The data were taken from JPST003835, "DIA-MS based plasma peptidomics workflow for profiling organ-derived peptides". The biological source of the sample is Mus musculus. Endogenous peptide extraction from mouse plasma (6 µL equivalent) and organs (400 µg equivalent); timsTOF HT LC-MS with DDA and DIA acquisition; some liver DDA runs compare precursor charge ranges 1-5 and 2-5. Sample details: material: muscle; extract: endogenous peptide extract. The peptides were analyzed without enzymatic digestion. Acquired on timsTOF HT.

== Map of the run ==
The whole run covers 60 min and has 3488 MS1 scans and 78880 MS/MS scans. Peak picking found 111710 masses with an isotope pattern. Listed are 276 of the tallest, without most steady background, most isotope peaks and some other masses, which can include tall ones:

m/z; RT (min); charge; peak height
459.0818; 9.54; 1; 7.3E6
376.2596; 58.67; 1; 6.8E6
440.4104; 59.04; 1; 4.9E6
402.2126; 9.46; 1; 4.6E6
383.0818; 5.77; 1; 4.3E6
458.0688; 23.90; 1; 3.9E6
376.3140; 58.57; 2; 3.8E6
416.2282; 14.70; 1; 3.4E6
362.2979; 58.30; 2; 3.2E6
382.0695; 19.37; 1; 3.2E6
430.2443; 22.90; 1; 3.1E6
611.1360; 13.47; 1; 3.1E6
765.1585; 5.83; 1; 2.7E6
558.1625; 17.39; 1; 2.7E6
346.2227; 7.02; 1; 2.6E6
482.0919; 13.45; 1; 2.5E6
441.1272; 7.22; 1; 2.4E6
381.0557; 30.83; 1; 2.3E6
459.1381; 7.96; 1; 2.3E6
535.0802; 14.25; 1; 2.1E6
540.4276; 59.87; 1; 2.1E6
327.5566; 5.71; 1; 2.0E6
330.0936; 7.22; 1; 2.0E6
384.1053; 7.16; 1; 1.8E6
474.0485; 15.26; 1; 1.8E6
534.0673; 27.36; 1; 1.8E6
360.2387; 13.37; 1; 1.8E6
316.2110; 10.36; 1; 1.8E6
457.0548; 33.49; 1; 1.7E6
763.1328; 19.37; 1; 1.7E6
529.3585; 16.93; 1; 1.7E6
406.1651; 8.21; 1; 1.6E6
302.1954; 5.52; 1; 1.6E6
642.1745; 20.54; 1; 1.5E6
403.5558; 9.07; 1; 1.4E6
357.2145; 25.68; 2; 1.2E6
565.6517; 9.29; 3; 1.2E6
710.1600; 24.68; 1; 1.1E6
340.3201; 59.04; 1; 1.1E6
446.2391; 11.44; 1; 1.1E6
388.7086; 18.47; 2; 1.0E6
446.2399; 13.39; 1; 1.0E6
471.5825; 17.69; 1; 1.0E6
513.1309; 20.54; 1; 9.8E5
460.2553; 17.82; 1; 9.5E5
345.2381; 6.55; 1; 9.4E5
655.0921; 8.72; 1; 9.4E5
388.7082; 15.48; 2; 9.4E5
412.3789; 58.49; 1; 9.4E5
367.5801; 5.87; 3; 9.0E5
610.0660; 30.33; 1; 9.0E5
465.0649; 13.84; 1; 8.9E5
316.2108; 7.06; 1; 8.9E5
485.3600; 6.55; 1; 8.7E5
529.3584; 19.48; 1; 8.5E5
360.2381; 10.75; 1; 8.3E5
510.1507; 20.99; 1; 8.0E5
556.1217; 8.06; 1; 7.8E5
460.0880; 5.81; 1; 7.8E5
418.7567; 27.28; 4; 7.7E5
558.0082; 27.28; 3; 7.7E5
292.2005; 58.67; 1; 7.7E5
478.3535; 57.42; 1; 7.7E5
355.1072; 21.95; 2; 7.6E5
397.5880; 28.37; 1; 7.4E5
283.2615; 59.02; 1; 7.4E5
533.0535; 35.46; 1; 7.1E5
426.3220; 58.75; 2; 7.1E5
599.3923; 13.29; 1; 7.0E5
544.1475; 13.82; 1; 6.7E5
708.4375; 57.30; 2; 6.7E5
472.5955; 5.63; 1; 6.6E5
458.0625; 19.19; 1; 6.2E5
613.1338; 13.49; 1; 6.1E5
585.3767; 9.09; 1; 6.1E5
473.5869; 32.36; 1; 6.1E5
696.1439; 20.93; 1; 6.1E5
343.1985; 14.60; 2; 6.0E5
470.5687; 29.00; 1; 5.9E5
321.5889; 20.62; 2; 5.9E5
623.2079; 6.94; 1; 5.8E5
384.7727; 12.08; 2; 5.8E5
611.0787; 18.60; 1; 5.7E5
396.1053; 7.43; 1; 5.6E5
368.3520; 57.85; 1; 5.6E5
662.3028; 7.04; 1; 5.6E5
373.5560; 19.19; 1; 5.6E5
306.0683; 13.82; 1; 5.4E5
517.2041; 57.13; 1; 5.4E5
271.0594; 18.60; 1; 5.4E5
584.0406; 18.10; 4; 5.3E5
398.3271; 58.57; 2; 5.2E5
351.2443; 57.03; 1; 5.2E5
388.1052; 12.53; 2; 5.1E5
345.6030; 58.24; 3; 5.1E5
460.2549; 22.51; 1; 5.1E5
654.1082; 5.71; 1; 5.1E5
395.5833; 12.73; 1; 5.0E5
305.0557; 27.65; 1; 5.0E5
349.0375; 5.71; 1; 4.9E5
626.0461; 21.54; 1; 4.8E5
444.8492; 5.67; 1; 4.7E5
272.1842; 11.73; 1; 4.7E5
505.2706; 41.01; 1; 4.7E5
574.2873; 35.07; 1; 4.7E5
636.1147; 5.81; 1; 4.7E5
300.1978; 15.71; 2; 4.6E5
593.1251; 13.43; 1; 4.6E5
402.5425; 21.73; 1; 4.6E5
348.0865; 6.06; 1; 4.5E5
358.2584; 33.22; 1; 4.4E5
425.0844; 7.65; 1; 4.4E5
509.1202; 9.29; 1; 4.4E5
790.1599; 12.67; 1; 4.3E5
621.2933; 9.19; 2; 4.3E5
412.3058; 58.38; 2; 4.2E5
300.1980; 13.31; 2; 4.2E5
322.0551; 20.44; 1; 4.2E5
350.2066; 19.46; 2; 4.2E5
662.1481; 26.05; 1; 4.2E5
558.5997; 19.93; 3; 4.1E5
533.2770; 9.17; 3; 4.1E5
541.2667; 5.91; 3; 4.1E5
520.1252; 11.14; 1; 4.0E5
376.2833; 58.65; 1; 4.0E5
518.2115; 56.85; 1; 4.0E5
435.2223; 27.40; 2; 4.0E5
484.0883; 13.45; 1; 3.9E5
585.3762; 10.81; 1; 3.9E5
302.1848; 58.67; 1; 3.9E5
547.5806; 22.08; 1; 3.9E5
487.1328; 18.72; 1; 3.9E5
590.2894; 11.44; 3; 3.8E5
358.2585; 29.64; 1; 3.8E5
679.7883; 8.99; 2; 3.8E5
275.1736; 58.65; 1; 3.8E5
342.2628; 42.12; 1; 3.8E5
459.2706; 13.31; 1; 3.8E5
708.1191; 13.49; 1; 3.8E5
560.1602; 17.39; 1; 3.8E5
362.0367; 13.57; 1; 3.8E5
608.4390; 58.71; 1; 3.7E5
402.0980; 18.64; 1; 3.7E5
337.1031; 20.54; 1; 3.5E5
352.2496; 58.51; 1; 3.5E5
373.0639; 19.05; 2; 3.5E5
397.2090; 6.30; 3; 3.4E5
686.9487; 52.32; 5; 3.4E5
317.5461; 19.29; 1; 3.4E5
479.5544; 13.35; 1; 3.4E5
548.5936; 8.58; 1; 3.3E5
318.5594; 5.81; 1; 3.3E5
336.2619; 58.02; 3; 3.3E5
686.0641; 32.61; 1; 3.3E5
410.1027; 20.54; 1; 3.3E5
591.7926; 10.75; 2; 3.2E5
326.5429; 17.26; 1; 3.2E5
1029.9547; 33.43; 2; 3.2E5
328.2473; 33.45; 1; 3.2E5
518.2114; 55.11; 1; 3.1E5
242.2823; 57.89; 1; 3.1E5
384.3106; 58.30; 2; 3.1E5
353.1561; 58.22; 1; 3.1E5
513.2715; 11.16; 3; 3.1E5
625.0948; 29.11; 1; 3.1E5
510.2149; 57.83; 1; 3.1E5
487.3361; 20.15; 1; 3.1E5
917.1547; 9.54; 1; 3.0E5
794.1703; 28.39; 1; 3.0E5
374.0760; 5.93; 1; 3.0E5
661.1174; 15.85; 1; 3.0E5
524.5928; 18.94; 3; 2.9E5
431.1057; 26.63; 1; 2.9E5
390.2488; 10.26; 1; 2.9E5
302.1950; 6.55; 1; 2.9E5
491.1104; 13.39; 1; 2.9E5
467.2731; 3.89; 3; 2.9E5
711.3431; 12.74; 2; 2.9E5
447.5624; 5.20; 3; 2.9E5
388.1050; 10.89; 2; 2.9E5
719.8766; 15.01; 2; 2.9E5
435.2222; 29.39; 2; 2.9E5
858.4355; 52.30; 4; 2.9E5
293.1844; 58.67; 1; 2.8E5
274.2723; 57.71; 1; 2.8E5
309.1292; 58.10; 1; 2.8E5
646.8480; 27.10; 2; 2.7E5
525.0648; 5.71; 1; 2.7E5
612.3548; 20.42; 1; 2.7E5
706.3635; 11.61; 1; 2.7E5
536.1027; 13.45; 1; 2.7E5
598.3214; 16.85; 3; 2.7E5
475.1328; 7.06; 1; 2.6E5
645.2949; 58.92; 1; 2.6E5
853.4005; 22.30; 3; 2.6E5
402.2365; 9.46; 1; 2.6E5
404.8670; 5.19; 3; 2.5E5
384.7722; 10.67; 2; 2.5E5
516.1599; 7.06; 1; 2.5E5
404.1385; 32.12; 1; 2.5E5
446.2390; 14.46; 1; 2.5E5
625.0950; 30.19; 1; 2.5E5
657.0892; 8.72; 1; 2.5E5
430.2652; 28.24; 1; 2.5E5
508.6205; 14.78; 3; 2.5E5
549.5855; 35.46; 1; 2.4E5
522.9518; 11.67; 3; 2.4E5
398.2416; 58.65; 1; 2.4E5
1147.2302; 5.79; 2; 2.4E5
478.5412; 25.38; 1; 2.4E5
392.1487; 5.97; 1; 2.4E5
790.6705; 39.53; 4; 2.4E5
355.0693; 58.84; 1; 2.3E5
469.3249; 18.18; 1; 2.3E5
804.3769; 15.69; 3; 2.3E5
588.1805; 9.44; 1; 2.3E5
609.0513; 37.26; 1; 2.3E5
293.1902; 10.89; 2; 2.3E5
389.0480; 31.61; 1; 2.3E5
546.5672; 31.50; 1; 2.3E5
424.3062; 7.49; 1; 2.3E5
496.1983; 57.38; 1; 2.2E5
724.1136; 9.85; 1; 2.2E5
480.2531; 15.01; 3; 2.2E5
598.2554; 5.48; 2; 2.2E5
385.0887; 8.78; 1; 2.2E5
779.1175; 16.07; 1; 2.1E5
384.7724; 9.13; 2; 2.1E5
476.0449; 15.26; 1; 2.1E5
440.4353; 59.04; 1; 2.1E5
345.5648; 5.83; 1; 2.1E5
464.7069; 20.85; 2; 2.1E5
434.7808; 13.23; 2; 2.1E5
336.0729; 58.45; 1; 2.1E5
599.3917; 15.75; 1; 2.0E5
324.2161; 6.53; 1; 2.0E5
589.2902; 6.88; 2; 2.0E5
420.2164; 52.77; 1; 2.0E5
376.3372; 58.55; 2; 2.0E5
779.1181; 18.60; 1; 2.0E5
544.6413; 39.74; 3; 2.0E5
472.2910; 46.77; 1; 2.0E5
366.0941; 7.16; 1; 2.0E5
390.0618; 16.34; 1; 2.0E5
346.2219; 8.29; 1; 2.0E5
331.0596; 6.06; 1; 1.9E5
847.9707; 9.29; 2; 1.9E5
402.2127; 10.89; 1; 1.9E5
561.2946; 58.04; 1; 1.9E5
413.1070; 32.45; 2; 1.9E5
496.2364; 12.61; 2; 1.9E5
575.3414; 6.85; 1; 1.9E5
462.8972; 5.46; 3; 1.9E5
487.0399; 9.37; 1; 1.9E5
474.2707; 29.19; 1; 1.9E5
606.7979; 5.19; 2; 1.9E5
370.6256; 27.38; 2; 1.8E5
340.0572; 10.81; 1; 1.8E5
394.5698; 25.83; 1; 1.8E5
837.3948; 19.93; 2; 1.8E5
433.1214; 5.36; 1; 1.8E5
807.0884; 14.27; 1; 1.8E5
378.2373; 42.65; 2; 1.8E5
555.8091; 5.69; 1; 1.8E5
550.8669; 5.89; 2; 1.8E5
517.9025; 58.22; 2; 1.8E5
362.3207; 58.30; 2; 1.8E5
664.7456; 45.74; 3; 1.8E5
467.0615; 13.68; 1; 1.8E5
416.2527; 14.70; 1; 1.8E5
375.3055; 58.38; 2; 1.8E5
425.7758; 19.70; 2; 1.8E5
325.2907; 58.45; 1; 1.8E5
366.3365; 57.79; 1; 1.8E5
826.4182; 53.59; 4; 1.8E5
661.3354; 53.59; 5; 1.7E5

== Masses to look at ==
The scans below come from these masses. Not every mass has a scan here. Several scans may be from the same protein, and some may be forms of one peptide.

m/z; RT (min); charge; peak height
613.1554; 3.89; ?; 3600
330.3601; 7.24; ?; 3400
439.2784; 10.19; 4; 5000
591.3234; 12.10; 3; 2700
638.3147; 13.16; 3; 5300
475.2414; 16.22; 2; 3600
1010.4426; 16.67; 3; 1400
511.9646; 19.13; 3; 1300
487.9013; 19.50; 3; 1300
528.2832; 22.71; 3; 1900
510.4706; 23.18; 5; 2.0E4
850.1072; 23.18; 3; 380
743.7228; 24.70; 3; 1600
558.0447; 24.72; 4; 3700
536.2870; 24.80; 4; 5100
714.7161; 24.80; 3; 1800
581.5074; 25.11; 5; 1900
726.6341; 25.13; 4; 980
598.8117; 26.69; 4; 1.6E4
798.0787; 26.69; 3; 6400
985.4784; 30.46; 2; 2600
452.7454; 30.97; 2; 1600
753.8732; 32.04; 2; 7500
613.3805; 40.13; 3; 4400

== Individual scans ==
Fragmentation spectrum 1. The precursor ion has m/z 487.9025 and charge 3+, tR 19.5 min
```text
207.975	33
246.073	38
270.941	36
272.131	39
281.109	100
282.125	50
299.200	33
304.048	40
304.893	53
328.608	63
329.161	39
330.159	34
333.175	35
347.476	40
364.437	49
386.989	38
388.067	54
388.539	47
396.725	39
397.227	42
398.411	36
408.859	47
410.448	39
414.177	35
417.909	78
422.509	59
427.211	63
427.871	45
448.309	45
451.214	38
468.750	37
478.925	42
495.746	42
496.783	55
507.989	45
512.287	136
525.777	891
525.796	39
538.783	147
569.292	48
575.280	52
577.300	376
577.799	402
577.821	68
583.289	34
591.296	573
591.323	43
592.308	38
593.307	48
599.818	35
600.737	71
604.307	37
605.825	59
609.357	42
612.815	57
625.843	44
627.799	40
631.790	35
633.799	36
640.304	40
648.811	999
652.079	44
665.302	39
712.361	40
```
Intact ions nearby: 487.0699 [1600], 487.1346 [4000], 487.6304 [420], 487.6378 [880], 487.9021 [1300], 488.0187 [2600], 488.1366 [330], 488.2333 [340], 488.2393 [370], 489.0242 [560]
Ranked matches: {"RDGPPLRGSNMDF": "99%"}
Protein: Eukaryotic translation initiation factor 4H (Eif4h, Q9WUK2)
Peaks accounted for: 281.109 (y2) | 272.131 (b2) | 329.161 (b3) | 396.725 (b7++) | 468.750 (b9++) | 525.777 (b10++) | 591.296 (b11++) | 648.811 (b12++) | 640.304 (b12-NH3++)

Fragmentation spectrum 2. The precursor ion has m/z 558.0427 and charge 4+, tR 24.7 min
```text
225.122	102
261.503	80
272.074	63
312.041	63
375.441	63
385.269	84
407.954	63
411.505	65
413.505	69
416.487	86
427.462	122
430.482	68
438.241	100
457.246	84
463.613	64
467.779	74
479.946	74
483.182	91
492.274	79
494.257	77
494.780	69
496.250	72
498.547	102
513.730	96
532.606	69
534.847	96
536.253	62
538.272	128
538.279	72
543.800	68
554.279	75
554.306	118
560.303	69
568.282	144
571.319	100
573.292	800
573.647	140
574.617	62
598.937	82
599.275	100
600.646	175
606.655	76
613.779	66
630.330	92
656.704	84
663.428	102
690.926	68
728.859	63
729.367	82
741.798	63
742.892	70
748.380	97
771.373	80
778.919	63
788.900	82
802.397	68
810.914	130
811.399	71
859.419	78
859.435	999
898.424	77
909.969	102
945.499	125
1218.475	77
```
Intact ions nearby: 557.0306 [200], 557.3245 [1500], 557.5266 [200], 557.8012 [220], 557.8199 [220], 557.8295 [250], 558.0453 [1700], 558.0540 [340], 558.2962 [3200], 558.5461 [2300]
Ranked matches: {"(+42.01)-SLVAVPFYQKRHKHFDQS": "60%"}
Protein: Myomesin 2 (Myom2, Q14BI5), if the peptide is right
Peaks accounted for: 898.424 (y7) | 810.914 (y12++) | 859.435 (y13++) | 573.292 (y13+++) | 728.859 (y11-NH3++) | 802.397 (y12-NH3++) | 225.122 (b2-H2O) | 536.253 (internal PFYQ) | 729.367 (y11-NH3++ iso1)

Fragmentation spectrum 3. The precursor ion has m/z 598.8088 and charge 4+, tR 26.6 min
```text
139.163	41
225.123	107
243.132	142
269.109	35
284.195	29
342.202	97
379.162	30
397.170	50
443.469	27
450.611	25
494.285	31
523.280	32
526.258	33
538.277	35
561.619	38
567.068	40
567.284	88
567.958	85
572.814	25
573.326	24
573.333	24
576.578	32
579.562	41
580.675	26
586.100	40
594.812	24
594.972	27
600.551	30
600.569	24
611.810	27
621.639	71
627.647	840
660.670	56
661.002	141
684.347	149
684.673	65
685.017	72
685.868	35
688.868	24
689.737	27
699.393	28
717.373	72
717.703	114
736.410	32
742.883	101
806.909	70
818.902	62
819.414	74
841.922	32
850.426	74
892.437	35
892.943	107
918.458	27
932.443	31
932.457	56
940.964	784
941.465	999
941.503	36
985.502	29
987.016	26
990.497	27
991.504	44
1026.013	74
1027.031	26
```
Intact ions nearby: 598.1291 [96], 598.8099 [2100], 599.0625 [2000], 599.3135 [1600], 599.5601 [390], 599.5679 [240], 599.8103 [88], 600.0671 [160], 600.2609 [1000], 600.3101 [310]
Ranked matches: {"(+42.01)-SLVAVPFYQKRHKHFDQSY": "90%"}
Protein: Myomesin 2 (Myom2, Q14BI5)
Peaks accounted for: 269.109 (y2) | 397.170 (y3) | 818.902 (y12++) | 892.437 (y13++) | 940.964 (y14++) | 627.647 (y14+++) | 990.497 (y15++) | 660.670 (y15+++) | 1026.013 (y16++) | 684.347 (y16+++) | 717.373 (y17+++) | 538.277 (y17++++) | 243.132 (b2) | 342.202 (b3) | 379.162 (y3-H2O) | 932.443 (y14-NH3++) | 225.123 (b2-H2O) | 284.195 (internal LVA) | 717.703 (y17+++ iso1) | 941.465 (y14++ iso1)

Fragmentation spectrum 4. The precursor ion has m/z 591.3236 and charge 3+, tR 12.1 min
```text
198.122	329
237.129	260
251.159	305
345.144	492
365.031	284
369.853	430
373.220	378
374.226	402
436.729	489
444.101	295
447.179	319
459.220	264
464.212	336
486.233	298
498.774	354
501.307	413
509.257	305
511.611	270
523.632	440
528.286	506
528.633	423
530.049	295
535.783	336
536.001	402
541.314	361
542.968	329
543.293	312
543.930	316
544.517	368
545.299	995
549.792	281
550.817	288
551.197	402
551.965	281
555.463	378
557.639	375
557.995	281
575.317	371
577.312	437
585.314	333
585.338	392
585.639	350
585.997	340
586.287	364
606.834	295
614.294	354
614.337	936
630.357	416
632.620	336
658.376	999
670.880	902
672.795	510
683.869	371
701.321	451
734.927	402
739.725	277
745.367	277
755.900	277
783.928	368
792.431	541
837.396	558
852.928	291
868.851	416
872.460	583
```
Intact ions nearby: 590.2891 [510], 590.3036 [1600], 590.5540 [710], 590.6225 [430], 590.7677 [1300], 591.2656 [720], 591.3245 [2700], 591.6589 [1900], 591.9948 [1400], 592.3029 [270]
Ranked matches: {"STDKLIIENQEKPRT": "99%"}
Protein: LYR motif-containing protein 4 (Lyrm4, Q8K215)
Peaks accounted for: 373.220 (y3) | 501.307 (y4) | 251.159 (y4++) | 630.357 (y5) | 872.460 (y7) | 436.729 (y7++) | 614.337 (y10++) | 670.880 (y11++) | 734.927 (y12++) | 792.431 (y13++) | 528.633 (y13+++) | 545.299 (b5) | 658.376 (b6) | 783.928 (y13-NH3++) | 498.774 (b9-H2O++) | 585.314 (precursor-H2O+++) | 585.639 (precursor-NH3+++)

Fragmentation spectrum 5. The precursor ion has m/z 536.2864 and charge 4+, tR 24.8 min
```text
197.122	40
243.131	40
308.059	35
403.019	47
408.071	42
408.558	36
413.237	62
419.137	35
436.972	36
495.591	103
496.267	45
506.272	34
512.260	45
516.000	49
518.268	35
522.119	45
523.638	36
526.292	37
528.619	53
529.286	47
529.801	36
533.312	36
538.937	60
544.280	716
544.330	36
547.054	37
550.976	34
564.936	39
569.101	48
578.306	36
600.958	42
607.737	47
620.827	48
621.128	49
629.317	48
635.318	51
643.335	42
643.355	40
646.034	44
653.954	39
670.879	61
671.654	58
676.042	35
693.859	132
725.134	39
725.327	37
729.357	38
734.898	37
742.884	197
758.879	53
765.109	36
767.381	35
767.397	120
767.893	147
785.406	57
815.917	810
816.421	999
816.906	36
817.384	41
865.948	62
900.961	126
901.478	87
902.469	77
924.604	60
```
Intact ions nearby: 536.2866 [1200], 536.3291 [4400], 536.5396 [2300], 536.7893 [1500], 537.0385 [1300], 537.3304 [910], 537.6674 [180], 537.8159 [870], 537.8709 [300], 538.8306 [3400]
Relative to scan 3, this peptide measures about 250.09 Da lighter. Recurring here: that scan's b2. Shifted by that mass, divided by the ion's charge: that scan's y12++ to 693.859 (y10++ here), y13++ to 767.397 (y11++ here), y14++ to 815.917 (y12++ here), y14+++ to 544.280 (y12+++ here), y16++ to 900.961 (y14++ here).
Ranked matches: {"(+42.01)-SLVAVPFYQKRHKHFDQ": "99%"}
Protein: Myomesin 2 (Myom2, Q14BI5)
Peaks accounted for: 408.558 (y9+++) | 693.859 (y10++) | 767.397 (y11++) | 815.917 (y12++) | 544.280 (y12+++) | 900.961 (y14++) | 243.131 (b2) | 413.237 (b4) | 734.898 (b12++) | 758.879 (y11-NH3++) | 901.478 (b8-H2O) | 767.893 (y11++ iso1) | 816.421 (y12++ iso1)

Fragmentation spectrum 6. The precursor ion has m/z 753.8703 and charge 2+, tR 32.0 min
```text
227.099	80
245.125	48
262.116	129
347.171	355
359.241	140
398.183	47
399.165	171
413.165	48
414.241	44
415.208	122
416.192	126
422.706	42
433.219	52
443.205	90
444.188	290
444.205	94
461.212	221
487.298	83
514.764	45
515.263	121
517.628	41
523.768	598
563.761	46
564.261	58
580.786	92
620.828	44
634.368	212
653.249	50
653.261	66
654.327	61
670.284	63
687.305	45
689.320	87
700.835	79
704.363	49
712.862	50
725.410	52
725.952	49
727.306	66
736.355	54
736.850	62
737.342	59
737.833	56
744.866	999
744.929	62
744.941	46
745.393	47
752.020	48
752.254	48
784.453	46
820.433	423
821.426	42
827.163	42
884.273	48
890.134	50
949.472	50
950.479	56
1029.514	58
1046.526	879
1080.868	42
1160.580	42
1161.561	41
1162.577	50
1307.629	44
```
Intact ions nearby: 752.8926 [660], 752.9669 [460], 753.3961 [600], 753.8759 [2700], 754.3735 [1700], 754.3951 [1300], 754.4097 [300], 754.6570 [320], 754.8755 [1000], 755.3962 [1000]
Ranked matches: {"QAFNPEGEFQRLA": "99%"}
Protein: Myotilin (Myot, Q9JIF9)
Peaks accounted for: 359.241 (y3) | 487.298 (y4) | 634.368 (y5) | 820.433 (y7) | 949.472 (y8) | 1046.526 (y9) | 523.768 (y9++) | 1160.580 (y10) | 580.786 (y10++) | 1307.629 (y11) | 654.327 (y11++) | 347.171 (b3) | 461.212 (b4) | 687.305 (b6) | 745.393 (y6-H2O) | 1029.514 (y9-NH3) | 514.764 (y9-H2O++) | 515.263 (y9-NH3++) | 443.205 (b4-H2O) | 444.188 (b4-NH3) | 670.284 (b6-NH3) | 727.306 (b7-NH3) | 700.835 (b12-NH3++) | 433.219 (a4) | 744.866 (precursor-H2O++) | 262.116 (internal FN) | 413.165 (internal PEGE) | 950.479 (y8 iso1)

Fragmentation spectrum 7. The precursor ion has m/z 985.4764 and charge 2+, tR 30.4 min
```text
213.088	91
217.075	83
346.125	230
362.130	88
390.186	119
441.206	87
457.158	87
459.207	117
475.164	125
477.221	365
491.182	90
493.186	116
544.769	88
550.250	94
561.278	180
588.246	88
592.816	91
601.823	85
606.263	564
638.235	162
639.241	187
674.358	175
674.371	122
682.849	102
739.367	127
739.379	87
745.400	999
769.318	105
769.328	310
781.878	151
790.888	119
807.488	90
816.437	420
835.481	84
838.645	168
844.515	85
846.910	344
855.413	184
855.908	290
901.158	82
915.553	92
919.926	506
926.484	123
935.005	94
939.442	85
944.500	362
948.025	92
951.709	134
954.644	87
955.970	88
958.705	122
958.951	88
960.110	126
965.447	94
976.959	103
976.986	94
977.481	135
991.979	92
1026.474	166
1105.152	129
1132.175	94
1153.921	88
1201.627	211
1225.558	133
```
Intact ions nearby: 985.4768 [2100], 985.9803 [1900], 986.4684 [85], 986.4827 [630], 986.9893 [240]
Ranked matches: {"EFQRLAAQSGLYESEEL": "99%"}
Protein: Myotilin (Myot, Q9JIF9)
Peaks accounted for: 390.186 (y3) | 477.221 (y4) | 606.263 (y5) | 769.328 (y6) | 939.442 (y8) | 1026.474 (y9) | 1225.558 (y11) | 561.278 (b4) | 674.358 (b5) | 745.400 (b6) | 816.437 (b7) | 944.500 (b8) | 544.769 (b10++) | 1201.627 (b11) | 682.849 (b12++) | 790.888 (b14++) | 855.413 (b15++) | 919.926 (b16++) | 459.207 (y4-H2O) | 588.246 (y5-H2O) | 926.484 (b8-H2O) | 592.816 (b11-NH3++) | 781.878 (b14-H2O++) | 846.910 (b15-NH3++) | 976.959 (precursor-NH3++) | 346.125 (internal ESE) | 475.164 (internal ESEE) | 855.908 (b15++ iso1)

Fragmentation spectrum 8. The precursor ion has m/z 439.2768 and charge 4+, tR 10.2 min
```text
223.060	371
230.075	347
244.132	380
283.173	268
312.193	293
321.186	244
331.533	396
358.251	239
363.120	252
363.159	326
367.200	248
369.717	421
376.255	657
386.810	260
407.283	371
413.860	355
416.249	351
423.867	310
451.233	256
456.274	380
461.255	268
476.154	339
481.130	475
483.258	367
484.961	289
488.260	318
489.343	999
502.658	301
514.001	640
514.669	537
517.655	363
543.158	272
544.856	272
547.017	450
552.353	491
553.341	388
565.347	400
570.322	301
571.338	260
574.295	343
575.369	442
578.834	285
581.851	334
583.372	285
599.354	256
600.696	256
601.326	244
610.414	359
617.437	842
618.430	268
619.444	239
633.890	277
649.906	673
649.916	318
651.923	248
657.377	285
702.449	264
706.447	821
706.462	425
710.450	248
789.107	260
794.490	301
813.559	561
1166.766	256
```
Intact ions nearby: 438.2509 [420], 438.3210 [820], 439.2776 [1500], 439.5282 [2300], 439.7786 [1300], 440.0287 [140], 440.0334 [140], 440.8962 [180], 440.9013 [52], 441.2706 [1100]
Ranked matches: {"VDKLNVKGSPVKITKK": "99%"}
Protein: Myeloid leukemia factor 1 (Mlf1, Q9QWV4)
Peaks accounted for: 376.255 (y3) | 489.343 (y4) | 617.437 (y5) | 813.559 (y7) | 407.283 (y7++) | 649.916 (y12++) | 706.447 (y13++) | 514.001 (y14+++) | 552.353 (y15+++) | 456.274 (b4) | 570.322 (b5) | 358.251 (y3-H2O) | 1166.766 (y11-H2O)

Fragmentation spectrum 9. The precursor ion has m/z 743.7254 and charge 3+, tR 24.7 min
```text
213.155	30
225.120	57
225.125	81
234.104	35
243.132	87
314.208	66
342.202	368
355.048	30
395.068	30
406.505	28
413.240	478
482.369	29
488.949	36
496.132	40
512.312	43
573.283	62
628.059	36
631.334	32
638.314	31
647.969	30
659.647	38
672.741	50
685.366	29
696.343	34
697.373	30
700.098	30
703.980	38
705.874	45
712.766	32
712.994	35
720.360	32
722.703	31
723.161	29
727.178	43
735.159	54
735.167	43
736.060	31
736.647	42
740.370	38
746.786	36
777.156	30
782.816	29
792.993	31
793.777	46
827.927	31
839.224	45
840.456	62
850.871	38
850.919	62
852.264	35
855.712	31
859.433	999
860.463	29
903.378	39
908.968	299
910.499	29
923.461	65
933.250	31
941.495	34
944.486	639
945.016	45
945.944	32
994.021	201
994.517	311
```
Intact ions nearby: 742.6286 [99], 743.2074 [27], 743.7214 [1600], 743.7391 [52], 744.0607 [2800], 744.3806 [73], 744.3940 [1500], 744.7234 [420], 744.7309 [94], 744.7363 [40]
Compared with scan 5, the neutral mass is about 87.04 Da heavier. Recurring here: scan 5's b2 and b4. Moved by the same mass, divided by the ion's charge: scan 5's y12++ to 859.433 (y13++ here), y14++ to 944.486 (y15++ here).
Ranked matches: {"(+42.01)-SLVAVPFYQKRHKHFDQS": "90%"}
Protein: Myomesin 2 (Myom2, Q14BI5)
Peaks accounted for: 859.433 (y13++) | 908.968 (y14++) | 944.486 (y15++) | 994.021 (y16++) | 243.132 (b2) | 342.202 (b3) | 413.240 (b4) | 512.312 (b5) | 850.919 (y13-NH3++) | 225.125 (b2-H2O) | 314.208 (a3) | 994.517 (y16++ iso1)

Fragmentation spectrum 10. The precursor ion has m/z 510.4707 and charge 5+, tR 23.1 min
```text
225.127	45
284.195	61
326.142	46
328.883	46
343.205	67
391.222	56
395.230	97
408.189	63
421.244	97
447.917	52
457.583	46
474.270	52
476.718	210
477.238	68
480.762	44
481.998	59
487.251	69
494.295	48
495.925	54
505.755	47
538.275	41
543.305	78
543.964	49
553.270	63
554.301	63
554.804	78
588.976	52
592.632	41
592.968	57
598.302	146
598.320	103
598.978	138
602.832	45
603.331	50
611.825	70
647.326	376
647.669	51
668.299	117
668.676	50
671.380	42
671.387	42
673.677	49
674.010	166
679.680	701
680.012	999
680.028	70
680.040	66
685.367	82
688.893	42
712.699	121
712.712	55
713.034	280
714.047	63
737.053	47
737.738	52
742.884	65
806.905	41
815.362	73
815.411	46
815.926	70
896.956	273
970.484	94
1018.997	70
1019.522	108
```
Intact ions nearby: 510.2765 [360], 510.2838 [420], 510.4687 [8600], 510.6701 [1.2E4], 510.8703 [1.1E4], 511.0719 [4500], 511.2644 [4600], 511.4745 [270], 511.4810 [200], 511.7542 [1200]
Relative to scan 3, this peptide measures about 156.11 Da heavier. Moved by the same mass, divided by the ion's charge: that scan's y3 to 553.270 (y4 here), y12++ to 896.956 (y13++ here), y13++ to 970.484 (y14++ here), y14++ to 1018.997 (y15++ here), y14+++ to 679.680 (y15+++ here).
Ranked matches: {"(+42.01)-SLVAVPFYQKRHKHFDQSYR": "90%"}
Protein: Myomesin 2 (Myom2, Q14BI5)
Peaks accounted for: 553.270 (y4) | 668.299 (y5) | 815.362 (y6) | 408.189 (y6++) | 476.718 (y7++) | 815.411 (y12++) | 896.956 (y13++) | 598.302 (y13+++) | 970.484 (y14++) | 647.326 (y14+++) | 1018.997 (y15++) | 679.680 (y15+++) | 712.699 (y16+++) | 326.142 (y5-NH3++) | 742.884 (y11-NH3++) | 806.905 (y12-NH3++) | 225.127 (b2-H2O) | 395.230 (b4-H2O) | 494.295 (b5-H2O) | 284.195 (internal LVA) | 680.012 (y15+++ iso1) | 713.034 (y16+++ iso1)

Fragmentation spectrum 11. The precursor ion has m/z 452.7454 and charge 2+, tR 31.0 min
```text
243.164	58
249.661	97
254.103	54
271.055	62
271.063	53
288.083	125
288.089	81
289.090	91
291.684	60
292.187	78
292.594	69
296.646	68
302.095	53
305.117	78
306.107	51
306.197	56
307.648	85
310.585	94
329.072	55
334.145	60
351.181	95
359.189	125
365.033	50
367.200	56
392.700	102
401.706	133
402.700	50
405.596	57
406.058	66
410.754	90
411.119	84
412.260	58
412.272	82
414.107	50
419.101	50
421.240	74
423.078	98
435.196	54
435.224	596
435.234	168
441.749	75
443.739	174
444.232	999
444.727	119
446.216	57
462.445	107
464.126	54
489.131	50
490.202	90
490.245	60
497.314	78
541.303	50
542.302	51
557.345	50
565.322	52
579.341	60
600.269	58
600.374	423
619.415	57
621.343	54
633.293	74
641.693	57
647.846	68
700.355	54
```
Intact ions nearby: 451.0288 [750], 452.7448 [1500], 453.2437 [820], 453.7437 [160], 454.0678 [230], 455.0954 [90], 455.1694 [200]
Ranked matches: not identified

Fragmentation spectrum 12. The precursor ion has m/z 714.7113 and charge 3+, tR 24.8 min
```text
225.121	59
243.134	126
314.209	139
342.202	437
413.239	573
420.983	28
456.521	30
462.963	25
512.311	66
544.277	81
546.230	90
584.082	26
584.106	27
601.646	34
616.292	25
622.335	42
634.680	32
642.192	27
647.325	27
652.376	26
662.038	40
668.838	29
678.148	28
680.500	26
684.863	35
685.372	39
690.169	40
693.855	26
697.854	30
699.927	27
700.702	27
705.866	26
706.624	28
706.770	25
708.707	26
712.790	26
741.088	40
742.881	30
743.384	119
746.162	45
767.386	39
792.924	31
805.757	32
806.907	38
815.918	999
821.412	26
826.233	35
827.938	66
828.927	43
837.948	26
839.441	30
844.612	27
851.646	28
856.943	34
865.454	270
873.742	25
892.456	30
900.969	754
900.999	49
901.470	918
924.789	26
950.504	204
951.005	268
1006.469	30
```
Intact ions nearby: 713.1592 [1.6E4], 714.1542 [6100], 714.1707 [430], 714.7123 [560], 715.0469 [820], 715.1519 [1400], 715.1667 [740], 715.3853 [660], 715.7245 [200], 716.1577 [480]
Same neutral mass as scan 5, in a different charge state and at about the same time. Recurring here: scan 5's b2, b4, y10++, y11++, y12++ and y14++.
Ranked matches: {"(+42.01)-SLVAVPFYQKRHKHFDQ": "90%"}
Protein: Myomesin 2 (Myom2, Q14BI5)
Peaks accounted for: 546.230 (y4) | 693.855 (y10++) | 767.386 (y11++) | 815.918 (y12++) | 865.454 (y13++) | 900.969 (y14++) | 950.504 (y15++) | 243.134 (b2) | 342.202 (b3) | 413.239 (b4) | 512.311 (b5) | 806.907 (y12-H2O++) | 856.943 (y13-NH3++) | 892.456 (y14-NH3++) | 225.121 (b2-H2O) | 314.209 (a3) | 708.707 (precursor-H2O+++) | 901.470 (y14++ iso1) | 951.005 (y15++ iso1)

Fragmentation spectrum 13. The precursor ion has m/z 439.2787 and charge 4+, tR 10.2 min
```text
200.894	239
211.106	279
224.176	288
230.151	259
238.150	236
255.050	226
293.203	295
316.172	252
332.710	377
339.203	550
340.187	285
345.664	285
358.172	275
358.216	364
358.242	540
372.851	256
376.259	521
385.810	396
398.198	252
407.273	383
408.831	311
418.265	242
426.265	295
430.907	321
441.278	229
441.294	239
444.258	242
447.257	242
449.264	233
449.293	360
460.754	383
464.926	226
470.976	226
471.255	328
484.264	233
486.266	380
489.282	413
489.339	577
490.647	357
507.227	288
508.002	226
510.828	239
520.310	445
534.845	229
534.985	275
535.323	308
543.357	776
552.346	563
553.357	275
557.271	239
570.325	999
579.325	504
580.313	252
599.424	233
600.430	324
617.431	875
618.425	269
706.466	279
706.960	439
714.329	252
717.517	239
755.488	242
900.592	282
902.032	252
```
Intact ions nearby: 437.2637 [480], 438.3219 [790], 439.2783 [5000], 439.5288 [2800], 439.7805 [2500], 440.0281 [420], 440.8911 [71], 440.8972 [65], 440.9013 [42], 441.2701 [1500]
The same precursor as scan 8 and at about the same time. Shared peaks include scan 8's b5, y3, y4, y5, y7++ and y15+++.
Ranked matches: {"VDKLNVKGSPVKITKK": "99%"}
Protein: Myeloid leukemia factor 1 (Mlf1, Q9QWV4)
Peaks accounted for: 376.259 (y3) | 489.339 (y4) | 617.431 (y5) | 407.273 (y7++) | 900.592 (y8) | 543.357 (y10++) | 706.466 (y13++) | 552.346 (y15+++) | 570.325 (b5) | 358.242 (y3-H2O) | 599.424 (y5-H2O) | 534.845 (y10-NH3++) | 471.255 (internal DKLN)

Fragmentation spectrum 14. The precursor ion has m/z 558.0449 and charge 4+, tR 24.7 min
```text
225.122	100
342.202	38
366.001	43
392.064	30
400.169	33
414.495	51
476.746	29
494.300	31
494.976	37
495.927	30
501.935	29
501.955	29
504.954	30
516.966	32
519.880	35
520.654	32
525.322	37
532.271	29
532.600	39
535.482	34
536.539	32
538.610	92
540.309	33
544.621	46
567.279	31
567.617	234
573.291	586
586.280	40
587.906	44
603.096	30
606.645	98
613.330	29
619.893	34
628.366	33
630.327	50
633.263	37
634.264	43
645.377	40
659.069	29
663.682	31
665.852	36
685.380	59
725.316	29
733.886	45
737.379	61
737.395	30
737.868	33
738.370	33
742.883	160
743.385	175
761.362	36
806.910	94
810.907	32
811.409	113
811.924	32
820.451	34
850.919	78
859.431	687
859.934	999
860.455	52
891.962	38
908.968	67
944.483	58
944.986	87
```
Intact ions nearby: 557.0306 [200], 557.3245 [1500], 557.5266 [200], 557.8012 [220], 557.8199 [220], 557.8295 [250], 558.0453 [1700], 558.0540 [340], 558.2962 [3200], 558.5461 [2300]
The same neutral mass as scan 9, at another charge and at about the same time. The peaks in common include that scan's b3, y13++, y14++ and y15++.
Ranked matches: {"(+42.01)-SLVAVPFYQKRHKHFDQS": "90%"}
Protein: Myomesin 2 (Myom2, Q14BI5)
Peaks accounted for: 633.263 (y5) | 761.362 (y6) | 737.379 (y11++) | 810.907 (y12++) | 859.431 (y13++) | 573.291 (y13+++) | 908.968 (y14++) | 944.483 (y15++) | 342.202 (b3) | 850.919 (y13-NH3++) | 225.122 (b2-H2O) | 494.300 (b5-H2O) | 820.451 (internal PFYQKR) | 859.934 (y13++ iso1) | 944.986 (y15++ iso1)

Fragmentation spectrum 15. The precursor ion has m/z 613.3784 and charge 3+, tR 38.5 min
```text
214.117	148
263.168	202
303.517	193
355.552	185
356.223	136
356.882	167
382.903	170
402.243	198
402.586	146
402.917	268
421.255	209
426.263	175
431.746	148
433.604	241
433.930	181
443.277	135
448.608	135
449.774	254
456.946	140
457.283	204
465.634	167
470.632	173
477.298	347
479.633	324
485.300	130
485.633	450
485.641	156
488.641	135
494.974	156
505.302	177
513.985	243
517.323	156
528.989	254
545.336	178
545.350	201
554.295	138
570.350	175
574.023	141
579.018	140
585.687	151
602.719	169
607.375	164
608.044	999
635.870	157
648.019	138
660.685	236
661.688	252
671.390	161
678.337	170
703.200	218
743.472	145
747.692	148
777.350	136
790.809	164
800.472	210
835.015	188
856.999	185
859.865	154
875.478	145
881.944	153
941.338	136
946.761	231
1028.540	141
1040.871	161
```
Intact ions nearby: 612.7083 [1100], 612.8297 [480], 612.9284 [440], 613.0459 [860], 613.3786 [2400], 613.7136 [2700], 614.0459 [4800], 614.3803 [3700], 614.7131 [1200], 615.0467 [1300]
Ranked matches: {"INGLINKVNISNISIII": "55%"}
Peaks accounted for: 607.375 (y11++)

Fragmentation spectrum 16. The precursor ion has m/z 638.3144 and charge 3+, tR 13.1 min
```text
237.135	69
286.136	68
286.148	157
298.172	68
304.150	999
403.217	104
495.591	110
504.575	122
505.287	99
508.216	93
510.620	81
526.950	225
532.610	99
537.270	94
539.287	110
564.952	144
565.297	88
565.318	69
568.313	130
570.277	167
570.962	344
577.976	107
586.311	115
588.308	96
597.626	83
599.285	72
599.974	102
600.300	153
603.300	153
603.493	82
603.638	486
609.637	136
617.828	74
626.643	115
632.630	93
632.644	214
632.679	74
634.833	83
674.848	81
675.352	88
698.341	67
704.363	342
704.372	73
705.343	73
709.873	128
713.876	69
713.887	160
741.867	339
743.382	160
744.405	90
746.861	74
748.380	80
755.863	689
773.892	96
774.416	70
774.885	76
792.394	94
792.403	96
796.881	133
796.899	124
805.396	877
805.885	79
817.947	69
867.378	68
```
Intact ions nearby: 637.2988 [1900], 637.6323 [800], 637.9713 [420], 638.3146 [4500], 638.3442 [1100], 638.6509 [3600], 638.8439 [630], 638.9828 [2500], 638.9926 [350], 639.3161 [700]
Ranked matches: {"DSPQHNPEQARLHVPTS": "90%"}
Protein: Myotilin (Myot, Q9JIF9)
Peaks accounted for: 304.150 (y3) | 403.217 (y4) | 617.828 (y11++) | 674.848 (y12++) | 743.382 (y13++) | 570.962 (y15+++) | 599.974 (y16+++) | 755.863 (b13++) | 805.396 (b14++) | 286.136 (y3-H2O) | 508.216 (b9-H2O++) | 746.861 (b13-H2O++) | 796.881 (b14-NH3++) | 632.644 (precursor-NH3+++) | 675.352 (y12++ iso1)

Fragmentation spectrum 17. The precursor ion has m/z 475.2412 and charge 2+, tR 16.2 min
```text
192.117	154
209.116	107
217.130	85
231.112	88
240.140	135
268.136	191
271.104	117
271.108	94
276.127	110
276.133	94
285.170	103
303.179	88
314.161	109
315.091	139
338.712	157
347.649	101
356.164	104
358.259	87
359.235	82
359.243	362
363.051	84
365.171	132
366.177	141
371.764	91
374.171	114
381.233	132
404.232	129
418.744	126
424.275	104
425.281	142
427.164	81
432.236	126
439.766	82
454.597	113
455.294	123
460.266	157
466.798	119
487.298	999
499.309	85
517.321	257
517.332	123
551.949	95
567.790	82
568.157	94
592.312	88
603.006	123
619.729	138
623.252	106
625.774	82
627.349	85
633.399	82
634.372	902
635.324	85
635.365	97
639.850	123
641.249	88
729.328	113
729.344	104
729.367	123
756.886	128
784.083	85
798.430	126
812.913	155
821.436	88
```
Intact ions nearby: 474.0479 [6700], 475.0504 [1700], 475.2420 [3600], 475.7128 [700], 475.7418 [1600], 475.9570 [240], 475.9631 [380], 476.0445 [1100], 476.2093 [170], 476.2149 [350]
Compared with scan 6, the neutral mass is about 557.26 Da lighter. Shared peaks include scan 6's y3, y4 and y5.
Ranked matches: {"EGEFQRLA": "98%"}
Protein: Myotilin (Myot, Q9JIF9)
Peaks accounted for: 359.243 (y3) | 487.298 (y4) | 634.372 (y5) | 374.171 (b6++) | 729.328 (b6-H2O) | 365.171 (b6-H2O++) | 432.236 (internal FQR)

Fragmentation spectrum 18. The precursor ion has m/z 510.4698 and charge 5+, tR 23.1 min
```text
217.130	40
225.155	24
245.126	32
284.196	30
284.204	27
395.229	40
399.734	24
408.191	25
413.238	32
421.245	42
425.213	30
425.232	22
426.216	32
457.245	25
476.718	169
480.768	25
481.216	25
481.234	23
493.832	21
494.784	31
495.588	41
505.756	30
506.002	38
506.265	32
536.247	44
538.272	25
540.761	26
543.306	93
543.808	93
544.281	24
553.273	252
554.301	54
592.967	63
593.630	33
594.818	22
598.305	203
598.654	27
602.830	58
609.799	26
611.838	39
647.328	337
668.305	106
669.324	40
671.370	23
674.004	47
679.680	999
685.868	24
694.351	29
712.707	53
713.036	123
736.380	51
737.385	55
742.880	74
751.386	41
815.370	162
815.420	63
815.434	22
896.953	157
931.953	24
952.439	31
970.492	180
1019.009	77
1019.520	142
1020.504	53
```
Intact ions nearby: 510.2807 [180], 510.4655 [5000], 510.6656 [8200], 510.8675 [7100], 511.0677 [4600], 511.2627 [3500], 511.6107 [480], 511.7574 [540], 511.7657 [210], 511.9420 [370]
The same precursor as scan 10 and at about the same time. The peaks in common include scan 10's y12++, y13++, y13+++, y14++, y14+++, y15++, y15+++ and y16+++.
Ranked matches: {"(+42.01)-SLVAVPFYQKRHKHFDQSYR": "99%"}
Protein: Myomesin 2 (Myom2, Q14BI5)
Peaks accounted for: 425.213 (y3) | 553.273 (y4) | 668.305 (y5) | 815.370 (y6) | 408.191 (y6++) | 952.439 (y7) | 476.718 (y7++) | 540.761 (y8++) | 751.386 (y11++) | 815.420 (y12++) | 896.953 (y13++) | 598.305 (y13+++) | 970.492 (y14++) | 647.328 (y14+++) | 1019.009 (y15++) | 679.680 (y15+++) | 712.707 (y16+++) | 736.380 (y17+++) | 413.238 (b4) | 536.247 (y4-NH3) | 742.880 (y11-NH3++) | 395.229 (b4-H2O) | 284.196 (internal LVA) | 713.036 (y16+++ iso1)

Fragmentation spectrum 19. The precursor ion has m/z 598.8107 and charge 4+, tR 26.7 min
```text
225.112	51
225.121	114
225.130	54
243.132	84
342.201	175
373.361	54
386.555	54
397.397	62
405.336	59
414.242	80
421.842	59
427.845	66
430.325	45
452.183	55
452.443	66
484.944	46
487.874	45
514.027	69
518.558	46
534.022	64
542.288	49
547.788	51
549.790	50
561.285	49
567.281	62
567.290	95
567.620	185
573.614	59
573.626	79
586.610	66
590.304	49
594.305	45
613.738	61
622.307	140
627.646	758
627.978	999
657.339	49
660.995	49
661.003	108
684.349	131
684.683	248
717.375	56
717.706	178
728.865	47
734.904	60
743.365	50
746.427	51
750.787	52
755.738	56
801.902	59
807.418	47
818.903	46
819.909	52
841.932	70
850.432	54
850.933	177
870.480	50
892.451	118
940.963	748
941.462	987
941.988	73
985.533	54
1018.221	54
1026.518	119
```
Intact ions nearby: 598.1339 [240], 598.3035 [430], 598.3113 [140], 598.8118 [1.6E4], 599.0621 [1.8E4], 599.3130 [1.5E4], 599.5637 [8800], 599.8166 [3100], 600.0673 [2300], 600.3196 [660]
The same precursor as scan 3 and at about the same time. The peaks in common include scan 3's b2, b3, y12++, y13++, y14++, y14+++, y16+++ and y17+++.
Ranked matches: {"(+42.01)-SLVAVPFYQKRHKHFDQSY": "90%"}
Protein: Myomesin 2 (Myom2, Q14BI5)
Peaks accounted for: 818.903 (y12++) | 892.451 (y13++) | 940.963 (y14++) | 627.646 (y14+++) | 684.349 (y16+++) | 717.375 (y17+++) | 243.132 (b2) | 342.201 (b3) | 734.904 (b12++) | 728.865 (y11-NH3++) | 225.121 (b2-H2O) | 594.305 (precursor-H2O++++) | 567.290 (internal FYQK) | 627.978 (y14+++ iso1) | 684.683 (y16+++ iso1) | 941.462 (y14++ iso1)

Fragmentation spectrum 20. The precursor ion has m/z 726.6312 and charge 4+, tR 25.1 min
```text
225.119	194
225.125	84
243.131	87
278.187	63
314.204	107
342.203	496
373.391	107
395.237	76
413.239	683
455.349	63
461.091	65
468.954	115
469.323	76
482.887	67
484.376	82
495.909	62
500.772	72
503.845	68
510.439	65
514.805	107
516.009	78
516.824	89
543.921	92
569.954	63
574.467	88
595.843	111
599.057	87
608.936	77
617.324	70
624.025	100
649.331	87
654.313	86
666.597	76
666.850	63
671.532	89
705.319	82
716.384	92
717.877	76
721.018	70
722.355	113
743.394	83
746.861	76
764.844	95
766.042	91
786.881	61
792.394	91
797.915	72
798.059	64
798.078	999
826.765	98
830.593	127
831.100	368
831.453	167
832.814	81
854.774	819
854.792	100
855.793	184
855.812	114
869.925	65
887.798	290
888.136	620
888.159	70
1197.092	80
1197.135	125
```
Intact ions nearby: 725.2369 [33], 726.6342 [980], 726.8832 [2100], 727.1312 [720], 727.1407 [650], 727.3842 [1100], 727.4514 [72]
Against scan 10, this peptide measures about 355.18 Da heavier. Shifted by that mass, divided by the ion's charge: scan 10's y7++ to 654.313 (y10++ here), y15+++ to 798.078 (y18+++ here), y16+++ to 831.100 (y19+++ here).
Ranked matches: {"(+42.01)-SLVAVPFYQKRHKHFDQSYRNIQ": "90%"}
Protein: Myomesin 2 (Myom2, Q14BI5)
Peaks accounted for: 654.313 (y10++) | 786.881 (y12++) | 798.078 (y18+++) | 831.100 (y19+++) | 854.774 (y20+++) | 887.798 (y21+++) | 243.131 (b2) | 342.203 (b3) | 413.239 (b4) | 225.125 (b2-H2O) | 314.204 (a3) | 888.136 (y21+++ iso1)

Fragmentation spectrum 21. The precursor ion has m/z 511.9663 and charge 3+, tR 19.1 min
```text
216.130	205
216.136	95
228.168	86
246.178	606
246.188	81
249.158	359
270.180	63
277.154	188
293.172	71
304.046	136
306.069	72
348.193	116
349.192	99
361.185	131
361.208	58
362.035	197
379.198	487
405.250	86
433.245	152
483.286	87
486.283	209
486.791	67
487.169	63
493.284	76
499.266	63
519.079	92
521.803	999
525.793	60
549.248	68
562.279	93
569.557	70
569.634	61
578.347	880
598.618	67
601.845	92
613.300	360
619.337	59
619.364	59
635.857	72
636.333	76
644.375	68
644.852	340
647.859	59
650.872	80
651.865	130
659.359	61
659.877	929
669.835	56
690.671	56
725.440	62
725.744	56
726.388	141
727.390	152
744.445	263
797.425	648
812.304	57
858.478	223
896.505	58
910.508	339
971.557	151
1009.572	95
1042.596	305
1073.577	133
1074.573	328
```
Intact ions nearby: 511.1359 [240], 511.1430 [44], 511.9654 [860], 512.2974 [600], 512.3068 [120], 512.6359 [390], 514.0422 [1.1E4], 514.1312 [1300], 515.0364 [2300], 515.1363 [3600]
Ranked matches: {"SKYLALNGRGLDVK": "99%"}
Protein: Myotilin (Myot, Q9JIF9)
Peaks accounted for: 246.178 (y2) | 361.208 (y3) | 744.445 (y7) | 858.478 (y8) | 971.557 (y9) | 486.283 (y9++) | 1042.596 (y10) | 521.803 (y10++) | 578.347 (y11++) | 659.877 (y12++) | 216.136 (b2) | 379.198 (b3) | 644.852 (b12++) | 228.168 (y2-H2O) | 650.872 (y12-H2O++) | 361.185 (b3-H2O) | 493.284 (b9-H2O++) | 635.857 (b12-H2O++) | 636.333 (b12-NH3++) | 249.158 (internal YL-CO) | 277.154 (internal YL) | 348.193 (internal YLA) | 405.250 (internal KYL)

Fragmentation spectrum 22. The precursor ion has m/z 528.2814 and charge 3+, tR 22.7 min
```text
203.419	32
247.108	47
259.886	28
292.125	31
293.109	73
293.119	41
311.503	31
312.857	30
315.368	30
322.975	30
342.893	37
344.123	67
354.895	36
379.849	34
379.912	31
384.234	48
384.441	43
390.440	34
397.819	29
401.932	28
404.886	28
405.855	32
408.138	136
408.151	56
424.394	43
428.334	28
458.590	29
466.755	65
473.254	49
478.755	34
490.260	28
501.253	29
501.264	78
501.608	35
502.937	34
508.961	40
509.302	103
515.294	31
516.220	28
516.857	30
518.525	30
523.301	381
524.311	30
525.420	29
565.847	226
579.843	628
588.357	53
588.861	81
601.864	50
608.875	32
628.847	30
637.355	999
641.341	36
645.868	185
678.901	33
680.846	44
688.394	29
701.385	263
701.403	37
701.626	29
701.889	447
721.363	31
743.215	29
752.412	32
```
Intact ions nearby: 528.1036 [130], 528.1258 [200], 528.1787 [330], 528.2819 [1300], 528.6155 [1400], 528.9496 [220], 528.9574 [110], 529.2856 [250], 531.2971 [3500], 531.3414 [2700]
Ranked matches: {"RNIQTRYLLDQY": "99%"}
Protein: Myomesin 2 (Myom2, Q14BI5)
Peaks accounted for: 384.234 (b3) | 466.755 (b7++) | 523.301 (b8++) | 579.843 (b9++) | 637.355 (b10++) | 701.385 (b11++) | 293.109 (y2-NH3) | 408.138 (y3-NH3) | 752.412 (b6-NH3) | 628.847 (b10-NH3++) | 701.889 (b11++ iso1)

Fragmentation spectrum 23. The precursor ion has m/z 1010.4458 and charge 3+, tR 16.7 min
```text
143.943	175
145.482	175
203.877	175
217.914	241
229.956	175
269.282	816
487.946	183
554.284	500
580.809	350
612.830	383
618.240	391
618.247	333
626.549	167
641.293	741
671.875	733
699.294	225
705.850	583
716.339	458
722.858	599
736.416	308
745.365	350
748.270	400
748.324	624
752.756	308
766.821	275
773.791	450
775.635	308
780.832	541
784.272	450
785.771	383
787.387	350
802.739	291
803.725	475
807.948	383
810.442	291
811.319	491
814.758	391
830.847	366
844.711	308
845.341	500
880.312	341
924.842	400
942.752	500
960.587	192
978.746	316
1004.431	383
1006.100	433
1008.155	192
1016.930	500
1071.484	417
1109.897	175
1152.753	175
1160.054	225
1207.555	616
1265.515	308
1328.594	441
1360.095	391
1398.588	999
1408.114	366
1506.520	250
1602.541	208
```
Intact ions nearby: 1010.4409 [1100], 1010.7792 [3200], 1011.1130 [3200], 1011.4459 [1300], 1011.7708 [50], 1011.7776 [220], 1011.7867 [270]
Ranked matches: not identified

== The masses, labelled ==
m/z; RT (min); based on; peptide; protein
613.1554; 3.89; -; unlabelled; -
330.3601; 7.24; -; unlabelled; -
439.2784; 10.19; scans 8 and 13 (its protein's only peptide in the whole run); VDKLNVKGSPVKITKK; Mlf1 (rests on one peptide)
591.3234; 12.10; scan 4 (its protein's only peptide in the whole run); STDKLIIENQEKPRT; Lyrm4 (rests on one peptide)
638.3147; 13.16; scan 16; DSPQHNPEQARLHVPTS; Myot
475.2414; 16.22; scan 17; EGEFQRLA; Myot
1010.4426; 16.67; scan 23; unlabelled; -
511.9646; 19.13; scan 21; SKYLALNGRGLDVK; Myot
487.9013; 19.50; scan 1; RDGPPLRGSNMDF; Eif4h
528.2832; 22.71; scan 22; RNIQTRYLLDQY; Myom2
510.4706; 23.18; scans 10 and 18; (+42.01)-SLVAVPFYQKRHKHFDQSYR; Myom2
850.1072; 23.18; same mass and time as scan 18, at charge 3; (+42.01)-SLVAVPFYQKRHKHFDQSYR; Myom2
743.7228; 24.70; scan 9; (+42.01)-SLVAVPFYQKRHKHFDQS; Myom2
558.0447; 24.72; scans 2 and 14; (+42.01)-SLVAVPFYQKRHKHFDQS; Myom2
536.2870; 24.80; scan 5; (+42.01)-SLVAVPFYQKRHKHFDQ; Myom2
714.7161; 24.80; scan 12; (+42.01)-SLVAVPFYQKRHKHFDQ; Myom2
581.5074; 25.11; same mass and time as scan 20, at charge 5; (+42.01)-SLVAVPFYQKRHKHFDQSYRNIQ; Myom2
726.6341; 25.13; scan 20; (+42.01)-SLVAVPFYQKRHKHFDQSYRNIQ; Myom2
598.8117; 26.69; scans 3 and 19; (+42.01)-SLVAVPFYQKRHKHFDQSY; Myom2
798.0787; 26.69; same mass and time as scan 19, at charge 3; (+42.01)-SLVAVPFYQKRHKHFDQSY; Myom2
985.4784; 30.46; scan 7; EFQRLAAQSGLYESEEL; Myot
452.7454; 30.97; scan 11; unlabelled; -
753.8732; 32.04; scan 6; QAFNPEGEFQRLA; Myot
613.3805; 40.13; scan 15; INGLINKVNISNISIII (uncertain); -

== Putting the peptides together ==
- Scans 3, 5, 9, 10, 12, 14, 18, 19, 20 and 22: 6 peptides of Myomesin 2 (Myom2, Q14BI5). These scans cover residues 2-32 of its 1463 residues. Scan 2 may belong here too.
- Scans 6, 7, 16, 17 and 21: 5 peptides of Myotilin (Myot, Q9JIF9). These scans cover residues 207-223 and 459-496 of its 496 residues.